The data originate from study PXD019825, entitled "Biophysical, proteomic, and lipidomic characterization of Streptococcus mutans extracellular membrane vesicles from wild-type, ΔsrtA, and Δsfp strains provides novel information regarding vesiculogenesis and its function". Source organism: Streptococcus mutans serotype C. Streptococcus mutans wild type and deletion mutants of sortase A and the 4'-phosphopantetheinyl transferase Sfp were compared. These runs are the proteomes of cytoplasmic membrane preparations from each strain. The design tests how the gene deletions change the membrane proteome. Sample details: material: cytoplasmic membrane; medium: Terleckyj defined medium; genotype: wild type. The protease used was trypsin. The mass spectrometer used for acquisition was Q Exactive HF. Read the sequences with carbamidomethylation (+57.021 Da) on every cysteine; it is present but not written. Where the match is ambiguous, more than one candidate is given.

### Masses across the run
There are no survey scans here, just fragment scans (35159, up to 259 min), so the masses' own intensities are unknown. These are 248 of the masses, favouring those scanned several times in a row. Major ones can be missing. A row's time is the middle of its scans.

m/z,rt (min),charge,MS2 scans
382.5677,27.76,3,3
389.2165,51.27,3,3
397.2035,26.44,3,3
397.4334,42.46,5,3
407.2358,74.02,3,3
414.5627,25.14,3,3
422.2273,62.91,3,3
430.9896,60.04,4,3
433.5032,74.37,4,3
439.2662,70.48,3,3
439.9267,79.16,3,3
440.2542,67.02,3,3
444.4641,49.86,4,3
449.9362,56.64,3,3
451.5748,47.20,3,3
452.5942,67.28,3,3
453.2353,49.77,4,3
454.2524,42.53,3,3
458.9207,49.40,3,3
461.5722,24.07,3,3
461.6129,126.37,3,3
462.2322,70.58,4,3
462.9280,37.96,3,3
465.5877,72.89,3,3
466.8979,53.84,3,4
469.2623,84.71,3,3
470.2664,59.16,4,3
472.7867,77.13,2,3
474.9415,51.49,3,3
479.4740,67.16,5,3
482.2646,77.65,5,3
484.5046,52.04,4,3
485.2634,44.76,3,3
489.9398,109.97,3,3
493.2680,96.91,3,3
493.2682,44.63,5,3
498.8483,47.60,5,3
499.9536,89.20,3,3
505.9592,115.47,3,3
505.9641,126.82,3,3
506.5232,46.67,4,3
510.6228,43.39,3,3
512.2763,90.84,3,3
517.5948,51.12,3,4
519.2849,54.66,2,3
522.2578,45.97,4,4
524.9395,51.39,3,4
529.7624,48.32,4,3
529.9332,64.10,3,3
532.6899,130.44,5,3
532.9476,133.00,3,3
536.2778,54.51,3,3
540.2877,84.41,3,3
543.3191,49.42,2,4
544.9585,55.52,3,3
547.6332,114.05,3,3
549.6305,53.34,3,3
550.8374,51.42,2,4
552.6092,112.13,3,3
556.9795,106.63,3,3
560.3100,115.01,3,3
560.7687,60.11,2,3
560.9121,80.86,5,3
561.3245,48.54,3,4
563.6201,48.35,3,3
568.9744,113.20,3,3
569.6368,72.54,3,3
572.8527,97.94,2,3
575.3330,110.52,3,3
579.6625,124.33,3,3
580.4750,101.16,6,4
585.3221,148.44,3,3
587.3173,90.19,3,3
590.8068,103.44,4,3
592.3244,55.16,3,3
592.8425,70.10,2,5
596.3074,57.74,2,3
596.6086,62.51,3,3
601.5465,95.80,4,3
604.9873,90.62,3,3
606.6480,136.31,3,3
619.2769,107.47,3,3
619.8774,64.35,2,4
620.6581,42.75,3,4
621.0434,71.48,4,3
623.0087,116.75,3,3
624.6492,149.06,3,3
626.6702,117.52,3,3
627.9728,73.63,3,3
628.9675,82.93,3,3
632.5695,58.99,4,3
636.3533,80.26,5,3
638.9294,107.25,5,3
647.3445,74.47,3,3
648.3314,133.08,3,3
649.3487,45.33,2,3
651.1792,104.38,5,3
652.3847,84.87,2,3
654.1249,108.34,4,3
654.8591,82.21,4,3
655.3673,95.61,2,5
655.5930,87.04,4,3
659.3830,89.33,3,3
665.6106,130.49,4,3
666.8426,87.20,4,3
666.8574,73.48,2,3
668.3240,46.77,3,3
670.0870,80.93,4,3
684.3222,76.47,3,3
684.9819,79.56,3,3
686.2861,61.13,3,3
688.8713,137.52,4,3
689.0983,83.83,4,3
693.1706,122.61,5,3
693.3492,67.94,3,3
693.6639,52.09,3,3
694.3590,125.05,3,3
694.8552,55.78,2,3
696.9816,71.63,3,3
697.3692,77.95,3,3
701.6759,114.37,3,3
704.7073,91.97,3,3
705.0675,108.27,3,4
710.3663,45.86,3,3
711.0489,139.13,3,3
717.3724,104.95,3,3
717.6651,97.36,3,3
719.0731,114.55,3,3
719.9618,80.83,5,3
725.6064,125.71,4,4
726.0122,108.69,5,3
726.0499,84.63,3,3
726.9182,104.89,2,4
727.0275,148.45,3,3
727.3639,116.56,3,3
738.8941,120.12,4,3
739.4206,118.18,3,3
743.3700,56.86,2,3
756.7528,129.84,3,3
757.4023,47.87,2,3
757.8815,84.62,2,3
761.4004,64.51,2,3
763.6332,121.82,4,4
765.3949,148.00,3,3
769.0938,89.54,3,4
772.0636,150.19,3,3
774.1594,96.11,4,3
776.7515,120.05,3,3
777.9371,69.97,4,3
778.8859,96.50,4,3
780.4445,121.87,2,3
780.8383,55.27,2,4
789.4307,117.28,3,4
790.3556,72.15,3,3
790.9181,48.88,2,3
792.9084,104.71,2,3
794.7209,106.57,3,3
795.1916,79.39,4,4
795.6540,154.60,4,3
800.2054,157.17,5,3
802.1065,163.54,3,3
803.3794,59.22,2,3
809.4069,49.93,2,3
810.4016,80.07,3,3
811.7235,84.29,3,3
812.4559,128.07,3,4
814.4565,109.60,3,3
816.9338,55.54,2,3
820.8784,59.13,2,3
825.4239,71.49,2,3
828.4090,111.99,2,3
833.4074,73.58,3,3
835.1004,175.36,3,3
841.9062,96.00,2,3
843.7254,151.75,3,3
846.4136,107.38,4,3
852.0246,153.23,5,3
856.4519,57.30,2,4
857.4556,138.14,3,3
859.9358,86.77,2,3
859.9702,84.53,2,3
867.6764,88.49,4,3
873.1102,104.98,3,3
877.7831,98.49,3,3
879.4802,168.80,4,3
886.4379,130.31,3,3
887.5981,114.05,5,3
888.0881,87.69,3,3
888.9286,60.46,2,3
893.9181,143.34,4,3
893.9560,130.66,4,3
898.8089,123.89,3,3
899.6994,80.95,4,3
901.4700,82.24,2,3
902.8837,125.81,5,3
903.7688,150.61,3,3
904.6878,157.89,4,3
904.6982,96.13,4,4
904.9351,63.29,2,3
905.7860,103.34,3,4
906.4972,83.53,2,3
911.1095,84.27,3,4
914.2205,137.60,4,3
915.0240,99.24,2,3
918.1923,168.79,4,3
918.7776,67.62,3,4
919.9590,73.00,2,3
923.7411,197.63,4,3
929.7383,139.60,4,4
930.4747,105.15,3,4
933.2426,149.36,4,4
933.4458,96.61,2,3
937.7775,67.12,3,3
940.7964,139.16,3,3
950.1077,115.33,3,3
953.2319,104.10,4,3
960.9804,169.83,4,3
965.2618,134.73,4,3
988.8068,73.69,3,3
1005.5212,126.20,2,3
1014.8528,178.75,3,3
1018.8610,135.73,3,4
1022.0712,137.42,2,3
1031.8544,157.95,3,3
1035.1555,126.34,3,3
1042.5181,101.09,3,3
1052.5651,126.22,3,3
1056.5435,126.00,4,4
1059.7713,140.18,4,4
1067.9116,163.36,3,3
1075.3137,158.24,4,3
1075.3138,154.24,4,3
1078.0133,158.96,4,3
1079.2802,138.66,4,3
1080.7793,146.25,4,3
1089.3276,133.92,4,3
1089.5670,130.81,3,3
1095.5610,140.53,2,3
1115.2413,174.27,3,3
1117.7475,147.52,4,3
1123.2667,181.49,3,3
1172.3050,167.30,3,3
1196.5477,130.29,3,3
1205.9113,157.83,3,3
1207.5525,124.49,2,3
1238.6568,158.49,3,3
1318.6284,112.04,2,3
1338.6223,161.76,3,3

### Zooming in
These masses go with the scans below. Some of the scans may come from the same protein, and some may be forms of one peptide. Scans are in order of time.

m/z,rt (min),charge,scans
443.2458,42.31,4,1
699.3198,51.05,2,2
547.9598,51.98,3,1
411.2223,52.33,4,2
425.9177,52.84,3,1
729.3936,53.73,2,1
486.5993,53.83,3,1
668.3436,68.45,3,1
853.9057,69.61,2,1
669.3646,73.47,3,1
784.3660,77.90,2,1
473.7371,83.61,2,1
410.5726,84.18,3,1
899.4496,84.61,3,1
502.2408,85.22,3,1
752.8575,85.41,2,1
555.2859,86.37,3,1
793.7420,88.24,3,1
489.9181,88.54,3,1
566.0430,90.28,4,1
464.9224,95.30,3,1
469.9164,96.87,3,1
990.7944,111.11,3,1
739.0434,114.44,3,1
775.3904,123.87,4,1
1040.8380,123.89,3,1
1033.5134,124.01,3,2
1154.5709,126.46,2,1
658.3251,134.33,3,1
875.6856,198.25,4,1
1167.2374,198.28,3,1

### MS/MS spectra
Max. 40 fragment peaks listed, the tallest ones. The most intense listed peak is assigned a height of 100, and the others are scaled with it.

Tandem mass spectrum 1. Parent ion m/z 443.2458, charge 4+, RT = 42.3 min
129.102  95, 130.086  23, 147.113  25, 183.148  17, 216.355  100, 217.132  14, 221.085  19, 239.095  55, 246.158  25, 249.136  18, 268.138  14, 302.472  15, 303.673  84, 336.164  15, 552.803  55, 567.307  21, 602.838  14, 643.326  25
Explained peaks: 129.102 y1-H2O, 552.803 y9 2+, 147.113 y1, 130.086 y1-NH3, 567.307 b5, 249.136 b2-NH3
Top hit: KHIGMVFQRPNPFAK
Certainty: 0.60
Other possibilities: another sequence or form (0.40)
Source protein: Phosphate import ATP-binding protein PstB 2 (pstB2, Q8DU23), if the peptide is right

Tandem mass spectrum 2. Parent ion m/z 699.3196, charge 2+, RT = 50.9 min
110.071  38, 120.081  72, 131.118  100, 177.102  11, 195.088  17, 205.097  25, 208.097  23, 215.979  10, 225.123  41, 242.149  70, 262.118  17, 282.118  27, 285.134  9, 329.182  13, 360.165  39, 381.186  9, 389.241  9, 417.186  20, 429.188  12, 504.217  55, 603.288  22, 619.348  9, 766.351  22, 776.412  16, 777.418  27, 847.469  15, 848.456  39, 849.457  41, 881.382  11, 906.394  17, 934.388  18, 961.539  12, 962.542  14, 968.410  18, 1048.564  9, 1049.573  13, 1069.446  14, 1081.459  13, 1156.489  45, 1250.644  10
Explained peaks: 120.081 imm. F, 242.149 b2, 504.217 y5, 1156.489 y11, 225.123 b2-NH3, 360.165 y3, 110.071 imm. H, 282.118 int SGH, 205.097 y2-H2O, 766.351 y7, 603.288 y6, 417.186 y4, 968.410 y9, 195.088 int GH, 1069.446 y10, 329.182 b3, 429.188 int SGHF, 881.382 y8, 285.134 int HF, 381.186 int VSGH
Top hit: LQSTSDYVSGHFG
Certainty: 0.99
Source protein: Phosphate import ATP-binding protein PstB 2 (pstB2, Q8DU23)

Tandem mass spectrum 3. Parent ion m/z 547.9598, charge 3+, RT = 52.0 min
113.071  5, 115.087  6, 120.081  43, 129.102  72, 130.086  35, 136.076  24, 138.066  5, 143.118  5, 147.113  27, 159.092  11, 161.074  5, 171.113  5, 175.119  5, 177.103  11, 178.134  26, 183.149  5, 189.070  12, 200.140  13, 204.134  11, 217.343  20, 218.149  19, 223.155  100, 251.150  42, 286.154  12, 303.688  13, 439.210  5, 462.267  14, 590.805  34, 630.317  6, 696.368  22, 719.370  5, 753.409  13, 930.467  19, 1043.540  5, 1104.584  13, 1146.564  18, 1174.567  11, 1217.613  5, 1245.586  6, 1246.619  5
Explained peaks: 223.155 a2, 129.102 y1-H2O, 120.081 imm. F, 251.150 b2, 130.086 y1-NH3, 590.805 b10 2+, 147.113 y1, 696.368 y12 2+, 218.149 y2, 462.267 y4, 200.140 y2-H2O, 1104.584 y9, 189.070 int GM, 630.317 b11-H2O 2+, 171.113 int IG, 143.118 int IG-CO, 161.074 int GM-CO, 439.210 b4
Top hit: HIGMVFQRPNPFAK
Certainty: 0.90
Source protein: Phosphate import ATP-binding protein PstB 2 (pstB2, Q8DU23)

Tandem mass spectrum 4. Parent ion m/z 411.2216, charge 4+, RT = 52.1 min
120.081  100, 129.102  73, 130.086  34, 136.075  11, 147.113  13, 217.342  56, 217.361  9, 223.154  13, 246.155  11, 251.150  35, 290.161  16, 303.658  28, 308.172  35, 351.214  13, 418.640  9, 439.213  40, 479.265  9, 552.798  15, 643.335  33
The same neutral mass as scan 3, in a different charge state and at about the same time. The peaks in common include that scan's b2, b4 and y1.
Explained peaks: 120.081 imm. F, 129.102 y1-H2O, 439.213 b4, 308.172 b3, 251.150 b2, 130.086 y1-NH3, 290.161 b3-H2O, 552.798 y9 2+, 223.154 a2, 147.113 y1, 479.265 y8 2+
Top hit: HIGMVFQRPNPFAK
Certainty: 0.90
Source protein: Phosphate import ATP-binding protein PstB 2 (pstB2, Q8DU23)

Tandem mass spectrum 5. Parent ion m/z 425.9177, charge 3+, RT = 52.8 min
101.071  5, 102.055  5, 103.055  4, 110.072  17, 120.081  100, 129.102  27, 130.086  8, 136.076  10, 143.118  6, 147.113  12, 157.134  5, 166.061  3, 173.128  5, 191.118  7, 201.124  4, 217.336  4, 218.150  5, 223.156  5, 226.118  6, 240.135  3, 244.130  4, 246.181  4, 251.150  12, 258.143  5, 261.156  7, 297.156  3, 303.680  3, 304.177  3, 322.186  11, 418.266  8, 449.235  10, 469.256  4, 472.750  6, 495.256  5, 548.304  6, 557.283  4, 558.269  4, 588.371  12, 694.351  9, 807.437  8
Explained peaks: 120.081 b2-H2O 2+, 129.102 y1-H2O, 588.371 y6, 147.113 y1, 130.086 y1-NH3, 418.266 y4, 101.071 a1, 218.150 y2, 258.143 int GLS, 557.283 b6-H2O, 201.124 y2-NH3, 558.269 b6-NH3, 297.156 b3-NH3, 240.135 b2-NH3
Top hit: QKGGFGLGLSLAK
Certainty: 0.90
Source protein: histidine kinase (IGS65_002630, A0AAX1K4U5)
Probably mixed in: FAIHLAQSFNK, 3+, precursor 425.90. Ions: 261.156 y2, 469.256 b4, 495.256 y4, 694.351 y6, 807.437 y7

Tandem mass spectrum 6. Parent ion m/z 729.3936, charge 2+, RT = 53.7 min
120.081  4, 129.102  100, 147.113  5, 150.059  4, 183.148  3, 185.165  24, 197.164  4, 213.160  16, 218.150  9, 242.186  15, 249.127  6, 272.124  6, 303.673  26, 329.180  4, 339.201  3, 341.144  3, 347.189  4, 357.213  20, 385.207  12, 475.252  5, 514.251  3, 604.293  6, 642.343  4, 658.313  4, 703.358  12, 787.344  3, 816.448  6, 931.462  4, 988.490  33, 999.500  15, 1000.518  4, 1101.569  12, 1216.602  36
Explained peaks: 129.102 y1-H2O, 1216.602 y11, 988.490 y9, 185.165 int IV-CO, 357.213 b3, 213.160 int IV, 242.186 b2, 385.207 int GDIV, 703.358 y6, 1101.569 y10, 218.150 y2, 604.293 y5, 816.448 y7, 475.252 y4, 147.113 y1, 931.462 y8, 642.343 b6, 347.189 y3, 329.180 y3-H2O, 339.201 b3-H2O
Top hit: LKDIGDIVEQEAK
Certainty: 0.99
Source protein: histidine kinase (IGS65_002630, A0AAX1K4U5)

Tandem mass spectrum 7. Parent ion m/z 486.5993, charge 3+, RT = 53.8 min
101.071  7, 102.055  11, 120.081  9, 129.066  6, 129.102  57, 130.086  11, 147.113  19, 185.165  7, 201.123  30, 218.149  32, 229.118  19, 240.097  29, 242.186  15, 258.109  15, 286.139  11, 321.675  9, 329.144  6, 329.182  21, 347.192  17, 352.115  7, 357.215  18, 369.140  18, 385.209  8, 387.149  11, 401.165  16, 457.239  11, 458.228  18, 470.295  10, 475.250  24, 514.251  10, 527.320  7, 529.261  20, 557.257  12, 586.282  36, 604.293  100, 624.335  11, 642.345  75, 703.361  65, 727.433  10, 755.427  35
The same neutral mass as scan 6, at another charge and at about the same time. Shared peaks include scan 6's b3, b6, y1, y2, y3, y4, y5 and y6.
Explained peaks: 604.293 y5, 642.345 b6, 703.361 y6, 129.102 y1-H2O, 586.282 y5-H2O, 755.427 b7, 218.149 y2, 201.123 y2-NH3, 240.097 int EQ-H2O, 475.250 y4, 329.182 y3-H2O, 229.118 int DI, 147.113 y1, 357.215 b3, 458.228 y4-NH3, 369.140 int EQE-H2O, 347.192 y3, 401.165 int DIGD, 258.109 int EQ, 242.186 b2, 130.086 y1-NH3, 387.149 int EQE, 624.335 b6-H2O, 457.239 y4-H2O, 286.139 int DIG, 102.055 imm. E, 727.433 a7, 470.295 b4, 321.675 b6 2+, 385.209 int GDIV, 527.320 b5, 101.071 imm. Q, 329.144 int QEA
Top hit: LKDIGDIVEQEAK
Certainty: 0.99
Source protein: histidine kinase (IGS65_002630, A0AAX1K4U5)

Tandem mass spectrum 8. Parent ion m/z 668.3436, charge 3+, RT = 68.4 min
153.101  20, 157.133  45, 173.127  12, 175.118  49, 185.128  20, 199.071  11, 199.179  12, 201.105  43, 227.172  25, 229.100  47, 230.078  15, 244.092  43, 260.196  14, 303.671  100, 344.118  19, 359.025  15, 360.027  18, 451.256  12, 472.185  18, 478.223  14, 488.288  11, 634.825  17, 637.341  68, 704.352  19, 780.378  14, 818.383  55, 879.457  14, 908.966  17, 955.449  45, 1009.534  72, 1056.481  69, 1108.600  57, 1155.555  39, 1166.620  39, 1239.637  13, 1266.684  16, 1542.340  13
Explained peaks: 1056.481 y9, 818.383 y7, 175.118 y1, 955.449 y8, 244.092 b2, 1155.555 y10, 1166.620 b10-H2O, 704.352 y6, 634.825 y11 2+, 478.223 y8 2+
Top hit: ENYTIIIVTHNMQQAAR isolated at M+1
Certainty: 0.98
Source protein: Phosphate import ATP-binding protein PstB 2 (pstB2, Q8DU23)

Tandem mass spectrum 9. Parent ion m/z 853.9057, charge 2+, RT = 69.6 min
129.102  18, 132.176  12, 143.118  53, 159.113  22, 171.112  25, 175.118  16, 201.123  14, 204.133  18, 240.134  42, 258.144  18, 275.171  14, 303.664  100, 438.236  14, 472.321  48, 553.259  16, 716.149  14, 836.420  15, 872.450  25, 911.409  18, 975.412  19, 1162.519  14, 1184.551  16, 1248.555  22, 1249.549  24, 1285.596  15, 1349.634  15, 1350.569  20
Explained peaks: 143.118 a2, 240.134 b3-H2O, 171.112 b2, 1249.549 y11 M+1, 1248.555 y11, 975.412 y8, 129.102 y1-H2O, 204.133 y2, 258.144 b3, 553.259 y5, 1184.551 y11-CH4SO, 1285.596 y12-CH4SO, 438.236 y4, 275.171 y3
Top hit: GISVTSSVM(ox)QFDYAGK isolated at M+1
Certainty: 0.75
Other possibilities: GISVTSSVM(ox)Q(deam)FDYAGK (0.10); another sequence or form (0.15)
Source protein: Peptide chain release factor 3 (prfC, Q8DV91), if the peptide is right

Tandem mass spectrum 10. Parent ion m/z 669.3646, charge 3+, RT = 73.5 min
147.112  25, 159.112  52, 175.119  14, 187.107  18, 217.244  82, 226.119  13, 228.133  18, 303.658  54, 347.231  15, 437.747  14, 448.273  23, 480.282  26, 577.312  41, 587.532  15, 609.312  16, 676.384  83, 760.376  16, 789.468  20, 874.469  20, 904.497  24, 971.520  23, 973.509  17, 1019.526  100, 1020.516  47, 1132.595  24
Explained peaks: 1019.526 y9, 676.384 y6, 577.312 y5, 147.112 y1, 904.497 y8, 1132.595 y10, 448.273 y4, 789.468 y7, 874.469 b8, 228.133 b3, 609.312 b11 2+, 347.231 y3, 437.747 b8 2+
Top hit: AGVKDKQFLDDIVETSLK
Certainty: 0.99
Source protein: Phosphate import ATP-binding protein PstB 2 (pstB2, Q8DU23)

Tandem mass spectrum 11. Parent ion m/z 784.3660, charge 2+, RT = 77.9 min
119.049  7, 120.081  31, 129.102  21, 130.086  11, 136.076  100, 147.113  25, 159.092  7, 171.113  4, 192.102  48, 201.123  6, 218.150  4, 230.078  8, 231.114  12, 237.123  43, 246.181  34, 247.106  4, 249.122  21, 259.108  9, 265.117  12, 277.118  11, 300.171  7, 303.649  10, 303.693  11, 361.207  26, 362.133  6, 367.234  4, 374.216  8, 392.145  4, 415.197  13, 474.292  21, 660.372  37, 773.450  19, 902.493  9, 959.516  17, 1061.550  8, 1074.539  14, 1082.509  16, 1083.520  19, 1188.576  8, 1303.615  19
Explained peaks: 136.076 imm. Y, 237.123 a2, 660.372 y5, 246.181 y2, 361.207 y3, 147.113 y1, 129.102 y1-H2O, 474.292 y4, 773.450 y6, 1303.615 y11, 959.516 y8, 1074.539 y9, 415.197 int WLD, 265.117 b2, 130.086 y1-NH3, 902.493 y7, 230.078 int DN, 1188.576 y10, 159.092 imm. W, 300.171 int IW, 362.133 b3-H2O, 247.106 b2-H2O
Top hit: YTDNDGEIWLDVK
Certainty: 0.99
Source protein: histidine kinase (IGS65_002630, A0AAX1K4U5)

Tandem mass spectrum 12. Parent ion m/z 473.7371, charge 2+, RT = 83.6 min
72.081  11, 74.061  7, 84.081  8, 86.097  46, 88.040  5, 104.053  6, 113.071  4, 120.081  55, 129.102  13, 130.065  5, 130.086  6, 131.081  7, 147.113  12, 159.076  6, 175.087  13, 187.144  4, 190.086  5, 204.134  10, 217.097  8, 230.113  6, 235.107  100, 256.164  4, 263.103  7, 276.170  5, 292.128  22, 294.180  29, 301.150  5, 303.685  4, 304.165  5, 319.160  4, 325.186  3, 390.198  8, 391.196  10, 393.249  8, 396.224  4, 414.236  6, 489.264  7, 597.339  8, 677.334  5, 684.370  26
Explained peaks: 235.107 a2, 120.081 imm. F, 294.180 y2, 684.370 y6, 292.128 int FSG, 129.102 y1-H2O, 147.113 y1, 72.081 imm. V, 391.196 int SGFV, 597.339 y5, 393.249 y3, 84.081 imm. K-NH3, 263.103 b2, 130.086 y1-NH3, 88.040 a1, 304.165 int GFV, 276.170 y2-H2O
Top hit: DFSGFVFK
Certainty: 0.99
Source protein: Peptide chain release factor 3 (prfC, Q8DV91)
Probably mixed in: ASAALILTGMVADGK, 3+, precursor 473.26. Ions: 159.076 b2, 204.134 y2, 230.113 b3, 301.150 b4, 319.160 y3, 390.198 y4, 414.236 b5, 489.264 y5

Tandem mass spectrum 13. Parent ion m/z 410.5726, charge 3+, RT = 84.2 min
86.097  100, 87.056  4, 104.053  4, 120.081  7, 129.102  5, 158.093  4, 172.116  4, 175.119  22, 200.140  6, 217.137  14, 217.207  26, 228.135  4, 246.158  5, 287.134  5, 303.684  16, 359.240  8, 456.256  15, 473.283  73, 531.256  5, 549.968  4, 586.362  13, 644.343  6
Explained peaks: 86.097 imm. L/I, 473.283 y4, 175.119 y1, 456.256 y4-NH3, 217.137 a2, 586.362 y5, 359.240 y3, 644.343 b6, 200.140 int NL-CO, 246.158 y2, 287.134 int TAN, 531.256 b5, 104.053 imm. M, 87.056 imm. N, 158.093 y1-NH3, 228.135 int NL
Top hit: MLTANLLNLAR
Certainty: 0.99
Source protein: histidine kinase (IGS65_002630, A0AAX1K4U5)

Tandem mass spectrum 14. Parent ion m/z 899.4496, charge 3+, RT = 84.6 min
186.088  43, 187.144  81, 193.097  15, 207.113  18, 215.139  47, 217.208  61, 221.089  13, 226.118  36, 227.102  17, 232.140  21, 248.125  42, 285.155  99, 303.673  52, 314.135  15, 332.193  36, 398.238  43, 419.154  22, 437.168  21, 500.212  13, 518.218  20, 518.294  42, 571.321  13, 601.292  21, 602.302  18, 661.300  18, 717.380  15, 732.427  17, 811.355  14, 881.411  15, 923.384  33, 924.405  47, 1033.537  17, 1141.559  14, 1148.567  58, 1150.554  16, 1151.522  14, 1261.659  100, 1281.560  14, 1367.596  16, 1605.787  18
Explained peaks: -
Top hit: none found

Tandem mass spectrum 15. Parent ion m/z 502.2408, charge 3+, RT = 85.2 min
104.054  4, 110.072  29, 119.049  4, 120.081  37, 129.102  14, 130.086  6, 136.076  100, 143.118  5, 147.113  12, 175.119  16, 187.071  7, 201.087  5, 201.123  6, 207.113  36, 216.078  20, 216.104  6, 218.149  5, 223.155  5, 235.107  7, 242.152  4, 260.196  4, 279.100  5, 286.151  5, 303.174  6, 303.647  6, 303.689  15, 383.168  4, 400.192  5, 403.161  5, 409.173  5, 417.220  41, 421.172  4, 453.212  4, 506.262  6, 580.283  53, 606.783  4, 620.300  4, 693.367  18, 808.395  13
Explained peaks: 136.076 imm. Y, 580.283 y4, 417.220 y3, 120.081 imm. F, 207.113 a2, 693.367 y5, 175.119 y1, 808.395 y6, 187.071 int EG, 235.107 b2, 303.174 y2, 400.192 y3-NH3, 403.161 b4-H2O, 279.100 int YD, 286.151 y2-NH3, 421.172 b4
Top hit: SFEGLYDLYNQR
Certainty: 0.99
Source protein: Peptide chain release factor 3 (prfC, Q8DV91)

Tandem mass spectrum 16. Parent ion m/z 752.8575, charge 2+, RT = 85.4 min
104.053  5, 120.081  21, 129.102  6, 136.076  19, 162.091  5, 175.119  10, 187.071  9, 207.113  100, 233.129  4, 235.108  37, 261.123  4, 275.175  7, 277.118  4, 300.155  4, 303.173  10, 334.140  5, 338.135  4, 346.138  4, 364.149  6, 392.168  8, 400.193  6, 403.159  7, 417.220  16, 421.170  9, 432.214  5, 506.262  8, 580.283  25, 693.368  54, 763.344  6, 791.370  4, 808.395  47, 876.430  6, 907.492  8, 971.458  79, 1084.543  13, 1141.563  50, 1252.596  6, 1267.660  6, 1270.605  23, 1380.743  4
The same neutral mass as scan 15, in a different charge state and at about the same time. Recurring here: that scan's b2, b4, y1, y3, y4, y5 and y6.
Explained peaks: 207.113 a2, 971.458 y7, 693.368 y5, 1141.563 y9, 808.395 y6, 235.108 b2, 580.283 y4, 1270.605 y10, 120.081 imm. F, 136.076 imm. Y, 417.220 y3, 1084.543 y8, 175.119 y1, 187.071 int EG, 421.170 b4, 403.159 b4-H2O, 1252.596 y10-H2O, 364.149 b3, 400.193 y3-NH3, 334.140 int FEG, 277.118 int FE, 300.155 int EGL, 791.370 y6-NH3, 346.138 b3-H2O
Top hit: SFEGLYDLYNQR
Certainty: 0.99
Source protein: Peptide chain release factor 3 (prfC, Q8DV91)
Probably mixed in: MPYVGTNILSSSVAMDKITTK, 3+, precursor 752.73. Ions: 763.344 b7, 876.430 b8, 907.492 y8, 1267.660 y12, 1380.743 y13

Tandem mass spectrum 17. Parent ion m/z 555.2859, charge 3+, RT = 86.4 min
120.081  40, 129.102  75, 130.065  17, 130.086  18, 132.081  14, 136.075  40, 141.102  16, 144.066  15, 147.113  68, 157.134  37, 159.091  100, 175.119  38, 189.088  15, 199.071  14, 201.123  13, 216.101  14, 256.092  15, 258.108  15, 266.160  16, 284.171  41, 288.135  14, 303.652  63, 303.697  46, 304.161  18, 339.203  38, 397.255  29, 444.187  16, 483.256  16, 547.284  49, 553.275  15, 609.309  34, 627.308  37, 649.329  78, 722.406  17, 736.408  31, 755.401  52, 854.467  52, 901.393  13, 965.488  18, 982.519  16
Explained peaks: 159.091 imm. W, 649.329 y10 2+, 129.102 y1-H2O, 147.113 y1, 854.467 y7, 755.401 y6, 547.284 y9-H2O 2+, 284.171 y2, 627.308 y5, 397.255 y3, 130.086 y1-NH3, 444.187 int WEQ, 266.160 y2-H2O, 483.256 y8-NH3 2+, 258.108 int EQ, 553.275 b5
Top hit: (pyro)-QAALWEQVKDDLHK
Certainty: 0.99
Source protein: Phosphate import ATP-binding protein PstB 2 (pstB2, Q8DU23)

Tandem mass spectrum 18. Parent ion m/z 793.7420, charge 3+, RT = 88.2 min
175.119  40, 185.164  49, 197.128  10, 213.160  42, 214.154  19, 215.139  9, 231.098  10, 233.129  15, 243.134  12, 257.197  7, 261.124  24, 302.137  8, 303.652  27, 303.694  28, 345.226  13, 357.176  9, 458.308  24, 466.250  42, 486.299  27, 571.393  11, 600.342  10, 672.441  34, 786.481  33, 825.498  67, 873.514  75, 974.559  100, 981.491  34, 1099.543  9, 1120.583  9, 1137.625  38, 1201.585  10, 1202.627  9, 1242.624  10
Explained peaks: -
Top hit: no peptide assigned

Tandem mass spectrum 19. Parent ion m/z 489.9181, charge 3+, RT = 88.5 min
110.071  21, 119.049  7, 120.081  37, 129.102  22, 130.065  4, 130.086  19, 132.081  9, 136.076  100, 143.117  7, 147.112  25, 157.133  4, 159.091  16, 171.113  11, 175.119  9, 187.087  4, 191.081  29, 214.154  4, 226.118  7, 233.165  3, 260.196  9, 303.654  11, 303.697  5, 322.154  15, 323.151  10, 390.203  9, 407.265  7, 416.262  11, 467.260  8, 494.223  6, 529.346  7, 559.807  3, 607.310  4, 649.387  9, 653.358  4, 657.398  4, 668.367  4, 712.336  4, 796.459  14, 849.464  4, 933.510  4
Explained peaks: 136.076 imm. Y, 120.081 imm. F, 147.112 y1, 129.102 y1-H2O, 110.071 imm. H, 130.086 y1-NH3, 159.091 imm. W, 322.154 a2, 796.459 y6, 260.196 y2, 649.387 y5, 390.203 int FIE, 467.260 y7 2+, 407.265 y3, 933.510 y7, 559.807 y9 2+
Top hit: YWANHFIEFLK
Certainty: 0.99
Source protein: Alpha/beta hydrolase (IGS65_001765, A0AAX1K398)

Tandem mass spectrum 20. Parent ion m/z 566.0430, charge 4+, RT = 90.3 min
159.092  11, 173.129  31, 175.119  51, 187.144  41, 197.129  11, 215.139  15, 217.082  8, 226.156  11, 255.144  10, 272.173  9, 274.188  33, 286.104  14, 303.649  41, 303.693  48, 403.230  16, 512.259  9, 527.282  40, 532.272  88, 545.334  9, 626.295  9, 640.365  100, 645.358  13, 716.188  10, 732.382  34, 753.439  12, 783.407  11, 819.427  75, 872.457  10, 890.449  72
Explained peaks: 640.365 b6, 532.272 y4, 819.427 y7, 890.449 y8, 175.119 y1, 187.144 int TI-CO, 527.282 b5, 732.382 y6, 274.188 y2, 403.230 y3, 215.139 int TI, 645.358 y5, 197.129 int TI-H2O, 226.156 b2, 255.144 b5-H2O 2+, 872.457 y8-H2O, 217.082 int SE
Top hit: KPEATILDSSESIASSLEEVR
Certainty: 0.99
Source protein: histidine kinase (IGS65_002630, A0AAX1K4U5)

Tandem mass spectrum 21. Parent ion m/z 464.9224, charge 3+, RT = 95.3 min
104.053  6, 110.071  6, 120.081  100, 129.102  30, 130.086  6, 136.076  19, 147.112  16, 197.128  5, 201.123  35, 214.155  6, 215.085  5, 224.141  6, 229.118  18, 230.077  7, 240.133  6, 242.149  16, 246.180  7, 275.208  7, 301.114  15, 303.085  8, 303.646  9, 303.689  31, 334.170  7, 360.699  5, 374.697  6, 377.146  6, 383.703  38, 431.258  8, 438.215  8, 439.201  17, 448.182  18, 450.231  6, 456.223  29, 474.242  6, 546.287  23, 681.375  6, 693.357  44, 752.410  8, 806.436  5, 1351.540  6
Explained peaks: 120.081 imm. F, 693.357 y6, 129.102 y1-H2O, 456.223 b4-H2O, 546.287 y5, 448.182 int FDNA, 147.112 y1, 242.149 b2, 301.114 int DNA, 431.258 y4, 230.077 int DN, 246.180 y2, 214.155 a2, 224.141 b2-H2O, 130.086 y1-NH3, 474.242 b4, 104.053 imm. M, 377.146 int FDN, 806.436 y7
Top hit: QLMTILFDNAVK
Certainty: 0.99
Source protein: histidine kinase (IGS65_002630, A0AAX1K4U5)

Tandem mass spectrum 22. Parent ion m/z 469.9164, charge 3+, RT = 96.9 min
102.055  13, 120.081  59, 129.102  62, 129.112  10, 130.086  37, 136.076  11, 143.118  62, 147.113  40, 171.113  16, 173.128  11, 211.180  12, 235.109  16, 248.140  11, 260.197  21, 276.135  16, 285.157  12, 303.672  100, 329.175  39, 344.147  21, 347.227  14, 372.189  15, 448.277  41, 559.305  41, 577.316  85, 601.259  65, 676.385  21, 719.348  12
Relative to scan 10, this peptide measures about 598.34 Da lighter. Shared peaks include scan 10's y1, y3, y4, y5 and y6.
Explained peaks: 577.316 y5, 601.259 b5-H2O, 129.102 y1-H2O, 120.081 imm. F, 448.277 y4, 559.305 y5-H2O, 147.113 y1, 130.086 y1-NH3, 676.385 y6, 344.147 int LDD, 260.197 y2, 276.135 b2, 372.189 b3-NH3, 347.227 y3, 102.055 imm. E, 248.140 a2
Top hit: QFLDDIVETSLK
Certainty: 0.99
Source protein: Phosphate import ATP-binding protein PstB 2 (pstB2, Q8DU23)

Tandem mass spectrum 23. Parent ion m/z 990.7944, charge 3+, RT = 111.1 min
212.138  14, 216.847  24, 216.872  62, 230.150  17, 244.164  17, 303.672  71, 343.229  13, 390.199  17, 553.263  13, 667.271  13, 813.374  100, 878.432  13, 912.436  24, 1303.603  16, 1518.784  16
Explained peaks: 813.374 y6, 912.436 y7, 230.150 b2, 390.199 y3, 1303.603 y10, 212.138 b2-H2O, 553.263 y4, 343.229 b3, 667.271 int PYYNE
Top hit: TKLNNYYLEMMEHYLDVPYYNEK
Certainty: 0.90
Source protein: Alpha/beta hydrolase (IGS65_001765, A0AAX1K398)

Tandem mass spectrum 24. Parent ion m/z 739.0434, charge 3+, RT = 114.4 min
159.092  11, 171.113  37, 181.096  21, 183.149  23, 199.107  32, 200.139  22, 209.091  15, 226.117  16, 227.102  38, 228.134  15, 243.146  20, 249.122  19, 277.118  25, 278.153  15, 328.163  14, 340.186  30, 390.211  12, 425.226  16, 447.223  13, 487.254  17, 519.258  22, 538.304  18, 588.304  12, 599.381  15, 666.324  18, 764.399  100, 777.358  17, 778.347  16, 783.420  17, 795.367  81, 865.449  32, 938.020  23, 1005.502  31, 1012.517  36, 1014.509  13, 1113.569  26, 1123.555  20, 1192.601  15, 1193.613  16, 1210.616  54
Explained peaks: 764.399 y6, 795.367 b6, 1210.616 y10, 227.102 int EP, 171.113 int PT-CO, 1012.517 y8, 865.449 y7, 199.107 int PT, 1005.502 b8, 340.186 int EPL, 1113.569 y9, 277.118 int FE, 519.258 b4, 181.096 int PT-H2O, 243.146 b2, 249.122 int TF, 538.304 y4, 666.324 b5, 777.358 b6-H2O, 487.254 int FEPL, 226.117 b2-NH3, 778.347 b6-NH3, 1193.613 y10-H2O M+1, 209.091 int EP-H2O, 278.153 y2, 1192.601 y10-H2O, 447.223 int PTFT, 390.211 b3
Top hit: NKFEFEPLPTFTPELFMK
Certainty: 0.99
Source protein: Peptide chain release factor 3 (prfC, Q8DV91)

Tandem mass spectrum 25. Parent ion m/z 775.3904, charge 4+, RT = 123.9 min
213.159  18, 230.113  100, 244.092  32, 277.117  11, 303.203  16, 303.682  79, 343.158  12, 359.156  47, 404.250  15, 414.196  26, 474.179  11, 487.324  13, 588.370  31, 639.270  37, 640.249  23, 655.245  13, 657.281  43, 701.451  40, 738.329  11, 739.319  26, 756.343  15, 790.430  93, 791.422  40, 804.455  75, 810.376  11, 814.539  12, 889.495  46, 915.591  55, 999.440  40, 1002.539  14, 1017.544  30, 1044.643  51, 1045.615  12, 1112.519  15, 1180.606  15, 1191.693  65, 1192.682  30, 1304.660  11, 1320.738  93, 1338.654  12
Explained peaks: 790.430 y8, 889.495 y9, 657.281 b6, 999.440 b10, 639.270 b6-H2O, 244.092 b2, 1017.544 y10, 414.196 int VENA, 739.319 b7-NH3, 640.249 b6-NH3, 303.203 y3, 1180.606 y11, 756.343 b7, 1112.519 b11, 404.250 y4, 343.158 b3, 738.329 b7-H2O, 810.376 b8-NH3
Top hit: ENVENAVAGDIIGVYDTGTYQVGDTLTVGK
Certainty: 0.90
Source protein: Peptide chain release factor 3 (prfC, Q8DV91)

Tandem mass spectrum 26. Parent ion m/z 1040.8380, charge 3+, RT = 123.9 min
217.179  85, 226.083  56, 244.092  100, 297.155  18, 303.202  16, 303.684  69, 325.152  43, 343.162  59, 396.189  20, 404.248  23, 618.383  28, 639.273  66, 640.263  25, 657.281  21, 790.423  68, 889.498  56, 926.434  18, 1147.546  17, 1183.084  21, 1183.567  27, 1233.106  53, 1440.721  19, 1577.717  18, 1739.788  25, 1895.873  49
Explained peaks: 244.092 b2, 790.423 y8, 639.273 b6-H2O, 343.162 b3, 889.498 y9, 226.083 b2-H2O, 1895.873 y18, 325.152 b3-H2O, 618.383 y6, 640.263 b6-NH3, 1739.788 y16, 404.248 y4, 657.281 b6, 1183.084 y23 2+, 1147.546 y22 2+, 303.202 y3
Top hit: ENVENAVAGDIIGVYDTGTYQVGDTLTVGK and a sodium ion in place of a proton (+21.982 Da), position not fixed by the fragments
Certainty: 0.40
Other possibilities: another sequence or form (0.60)
Source protein: Peptide chain release factor 3 (prfC, Q8DV91), if the peptide is right

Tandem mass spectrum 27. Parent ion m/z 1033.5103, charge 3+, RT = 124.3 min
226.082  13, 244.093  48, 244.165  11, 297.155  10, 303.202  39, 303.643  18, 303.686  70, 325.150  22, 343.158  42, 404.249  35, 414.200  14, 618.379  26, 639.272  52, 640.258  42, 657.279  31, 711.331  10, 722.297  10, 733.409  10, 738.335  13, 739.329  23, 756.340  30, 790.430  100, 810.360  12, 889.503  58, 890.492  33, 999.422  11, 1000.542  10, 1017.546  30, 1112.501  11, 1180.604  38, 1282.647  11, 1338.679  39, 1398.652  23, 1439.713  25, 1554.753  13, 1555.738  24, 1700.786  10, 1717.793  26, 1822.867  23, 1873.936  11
Same neutral mass as scan 25, at another charge and at about the same time. Shared peaks include that scan's b10, b11, y3, y4, y8, y9, y10 and y11.
Explained peaks: 790.430 y8, 889.503 y9, 639.272 b6-H2O, 244.093 b2, 343.158 b3, 640.258 b6-NH3, 1338.679 y13, 303.202 y3, 1180.604 y11, 404.249 y4, 657.279 b6, 1017.546 y10, 756.340 b7, 618.379 y6, 1717.793 y16, 1439.713 y14, 739.329 b7-NH3, 325.150 b3-H2O, 226.082 b2-H2O, 738.335 b7-H2O, 1554.753 y15, 810.360 b8-NH3, 1873.936 y18, 1282.647 b13, 1112.501 b11, 999.422 b10, 1700.786 y16-NH3, 1000.542 y10-NH3, 733.409 y7
Top hit: ENVENAVAGDIIGVYDTGTYQVGDTLTVGK
Certainty: 0.99
Source protein: Peptide chain release factor 3 (prfC, Q8DV91)

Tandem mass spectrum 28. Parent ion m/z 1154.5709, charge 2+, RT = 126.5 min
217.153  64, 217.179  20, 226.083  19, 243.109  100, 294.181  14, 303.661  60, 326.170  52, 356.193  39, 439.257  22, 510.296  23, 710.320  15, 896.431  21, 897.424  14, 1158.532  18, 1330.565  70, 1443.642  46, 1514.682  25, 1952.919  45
Explained peaks: 243.109 b2, 1330.565 y12, 326.170 int PLD, 1443.642 y13, 1952.919 y18, 356.193 b3, 1514.682 y14, 896.431 y8, 226.083 b2-NH3, 1158.532 y10, 710.320 y6, 294.181 y2
Top hit: NQLPLDLAIGDFDSVSAEEFK
Certainty: 0.90
Source protein: Thiamine diphosphokinase (SMU_353, Q8DVV9)

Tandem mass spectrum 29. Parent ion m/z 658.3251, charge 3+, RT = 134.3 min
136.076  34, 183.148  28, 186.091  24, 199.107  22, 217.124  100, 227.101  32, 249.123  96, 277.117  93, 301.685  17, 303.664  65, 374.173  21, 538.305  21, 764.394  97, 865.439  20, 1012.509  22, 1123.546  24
Relative to scan 24, the neutral mass is about 242.15 Da lighter. The peaks in common include that scan's y4, y6, y7 and y8.
Explained peaks: 764.394 y6, 249.123 a2, 277.117 b2, 227.101 int EP, 199.107 int PT, 1012.509 y8, 538.305 y4, 865.439 y7
Top hit: FEFEPLPTFTPELFMK
Certainty: 0.90
Source protein: Peptide chain release factor 3 (prfC, Q8DV91)

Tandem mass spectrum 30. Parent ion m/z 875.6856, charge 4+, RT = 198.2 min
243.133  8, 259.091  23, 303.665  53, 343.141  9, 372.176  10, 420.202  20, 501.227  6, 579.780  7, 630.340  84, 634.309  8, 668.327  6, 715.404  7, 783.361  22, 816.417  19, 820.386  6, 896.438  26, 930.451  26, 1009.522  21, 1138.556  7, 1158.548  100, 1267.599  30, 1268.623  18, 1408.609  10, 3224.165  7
Explained peaks: 1158.548 y10, 630.340 y6, 1267.599 b11, 930.451 y8, 896.438 b8, 259.091 int EE, 783.361 b7, 1009.522 b9, 420.202 y4, 816.417 y7, 372.176 int LEE, 343.141 int PMN, 243.133 int LE, 634.309 b11 2+, 1138.556 b10, 579.780 y10 2+, 668.327 b6
Top hit: DGREPLDLLEELEEVLGIASYPMNWPIGMGR
Certainty: 0.90
Source protein: Peptide chain release factor 3 (prfC, Q8DV91)

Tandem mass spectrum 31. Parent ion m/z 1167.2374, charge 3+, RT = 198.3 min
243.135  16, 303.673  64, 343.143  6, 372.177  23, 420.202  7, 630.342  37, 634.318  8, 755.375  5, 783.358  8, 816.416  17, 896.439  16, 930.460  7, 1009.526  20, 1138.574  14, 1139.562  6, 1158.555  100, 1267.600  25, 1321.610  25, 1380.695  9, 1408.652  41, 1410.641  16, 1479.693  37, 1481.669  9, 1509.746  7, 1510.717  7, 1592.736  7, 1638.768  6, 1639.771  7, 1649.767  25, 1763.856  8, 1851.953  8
Same neutral mass as scan 30, in a different charge state and at about the same time. Shared peaks include scan 30's b10, b11, b11 2+, y4, y6, y7, y8 and y10.
Explained peaks: 1158.555 y10, 1408.652 y12, 630.342 y6, 1479.693 y13, 1649.767 y15, 1267.600 b11, 1321.610 y11, 372.177 int LEE, 1009.526 b9, 816.416 y7, 243.135 int LE, 896.439 b8, 1138.574 b10, 1380.695 b12, 783.358 b7, 634.318 b11 2+, 930.460 y8, 1639.771 b14 M+1, 1509.746 b13, 420.202 y4, 343.143 int PMN, 1638.768 b14, 755.375 b13 2+
Top hit: DGREPLDLLEELEEVLGIASYPMNWPIGMGR
Certainty: 0.90
Source protein: Peptide chain release factor 3 (prfC, Q8DV91)

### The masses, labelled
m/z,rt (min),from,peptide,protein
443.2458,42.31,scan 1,KHIGMVFQRPNPFAK (uncertain),"pstB2, if the peptide is right"
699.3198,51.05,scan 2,LQSTSDYVSGHFG,pstB2
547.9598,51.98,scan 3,HIGMVFQRPNPFAK,pstB2
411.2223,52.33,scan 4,HIGMVFQRPNPFAK,pstB2
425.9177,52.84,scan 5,QKGGFGLGLSLAK,histidine kinase (A0AAX1K4U5)
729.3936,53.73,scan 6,LKDIGDIVEQEAK,histidine kinase (A0AAX1K4U5)
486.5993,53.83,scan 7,LKDIGDIVEQEAK,histidine kinase (A0AAX1K4U5)
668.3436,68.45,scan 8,ENYTIIIVTHNMQQAAR isolated at M+1,pstB2
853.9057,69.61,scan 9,GISVTSSVM(ox)QFDYAGK isolated at M+1 (uncertain),"prfC, if the peptide is right"
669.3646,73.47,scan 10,AGVKDKQFLDDIVETSLK,pstB2
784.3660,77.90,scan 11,YTDNDGEIWLDVK,histidine kinase (A0AAX1K4U5)
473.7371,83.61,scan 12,DFSGFVFK,prfC
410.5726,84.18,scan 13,MLTANLLNLAR,histidine kinase (A0AAX1K4U5)
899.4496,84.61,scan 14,no label,-
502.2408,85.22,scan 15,SFEGLYDLYNQR,prfC
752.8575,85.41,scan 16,SFEGLYDLYNQR,prfC
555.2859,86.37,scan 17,(pyro)-QAALWEQVKDDLHK,pstB2
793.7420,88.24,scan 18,no label,-
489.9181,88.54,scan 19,YWANHFIEFLK,Alpha/beta hydrolase (A0AAX1K398)
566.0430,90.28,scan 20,KPEATILDSSESIASSLEEVR,histidine kinase (A0AAX1K4U5)
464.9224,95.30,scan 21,QLMTILFDNAVK,histidine kinase (A0AAX1K4U5)
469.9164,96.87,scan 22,QFLDDIVETSLK,pstB2
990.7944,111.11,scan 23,TKLNNYYLEMMEHYLDVPYYNEK,Alpha/beta hydrolase (A0AAX1K398)
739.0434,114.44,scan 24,NKFEFEPLPTFTPELFMK,prfC
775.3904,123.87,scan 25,ENVENAVAGDIIGVYDTGTYQVGDTLTVGK,prfC
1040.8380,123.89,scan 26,ENVENAVAGDIIGVYDTGTYQVGDTLTVGK with a sodium ion in place of a proton (+21.982 Da) (unlocalised) (only a guess),"prfC, if the peptide is right"
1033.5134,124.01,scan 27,ENVENAVAGDIIGVYDTGTYQVGDTLTVGK,prfC
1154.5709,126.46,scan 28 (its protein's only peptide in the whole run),NQLPLDLAIGDFDSVSAEEFK,Thiamine diphosphokinase (Q8DVV9) (rests on one peptide)
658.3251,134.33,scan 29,FEFEPLPTFTPELFMK,prfC
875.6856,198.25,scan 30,DGREPLDLLEELEEVLGIASYPMNWPIGMGR,prfC
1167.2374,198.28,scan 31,DGREPLDLLEELEEVLGIASYPMNWPIGMGR,prfC

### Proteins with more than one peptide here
- Scans 2, 3, 4, 8, 10, 17 and 22: 6 peptides of Phosphate import ATP-binding protein PstB 2 (pstB2, Q8DU23). These scans cover residues 102-115, 128-159, 211-227 and 255-267 of its 267 residues. Scan 1 may belong here too.
- Scans 5, 6, 7, 11, 13, 20 and 21: 6 peptides of histidine kinase (IGS65_002630, A0AAX1K4U5). These scans cover residues 122-134, 242-262, 266-276, 330-354 and 393-405 of its 435 residues.
- Scans 12, 15, 16, 24, 25, 27, 29, 30 and 31: 6 peptides of Peptide chain release factor 3 (prfC, Q8DV91). These scans cover residues 144-186, 284-291 and 343-390 of its 514 residues. Scans 9 and 26 may belong here too.
- Scans 19 and 23: 2 peptides of Alpha/beta hydrolase (IGS65_001765, A0AAX1K398). These scans cover residues 5-27 and 262-272 of its 277 residues.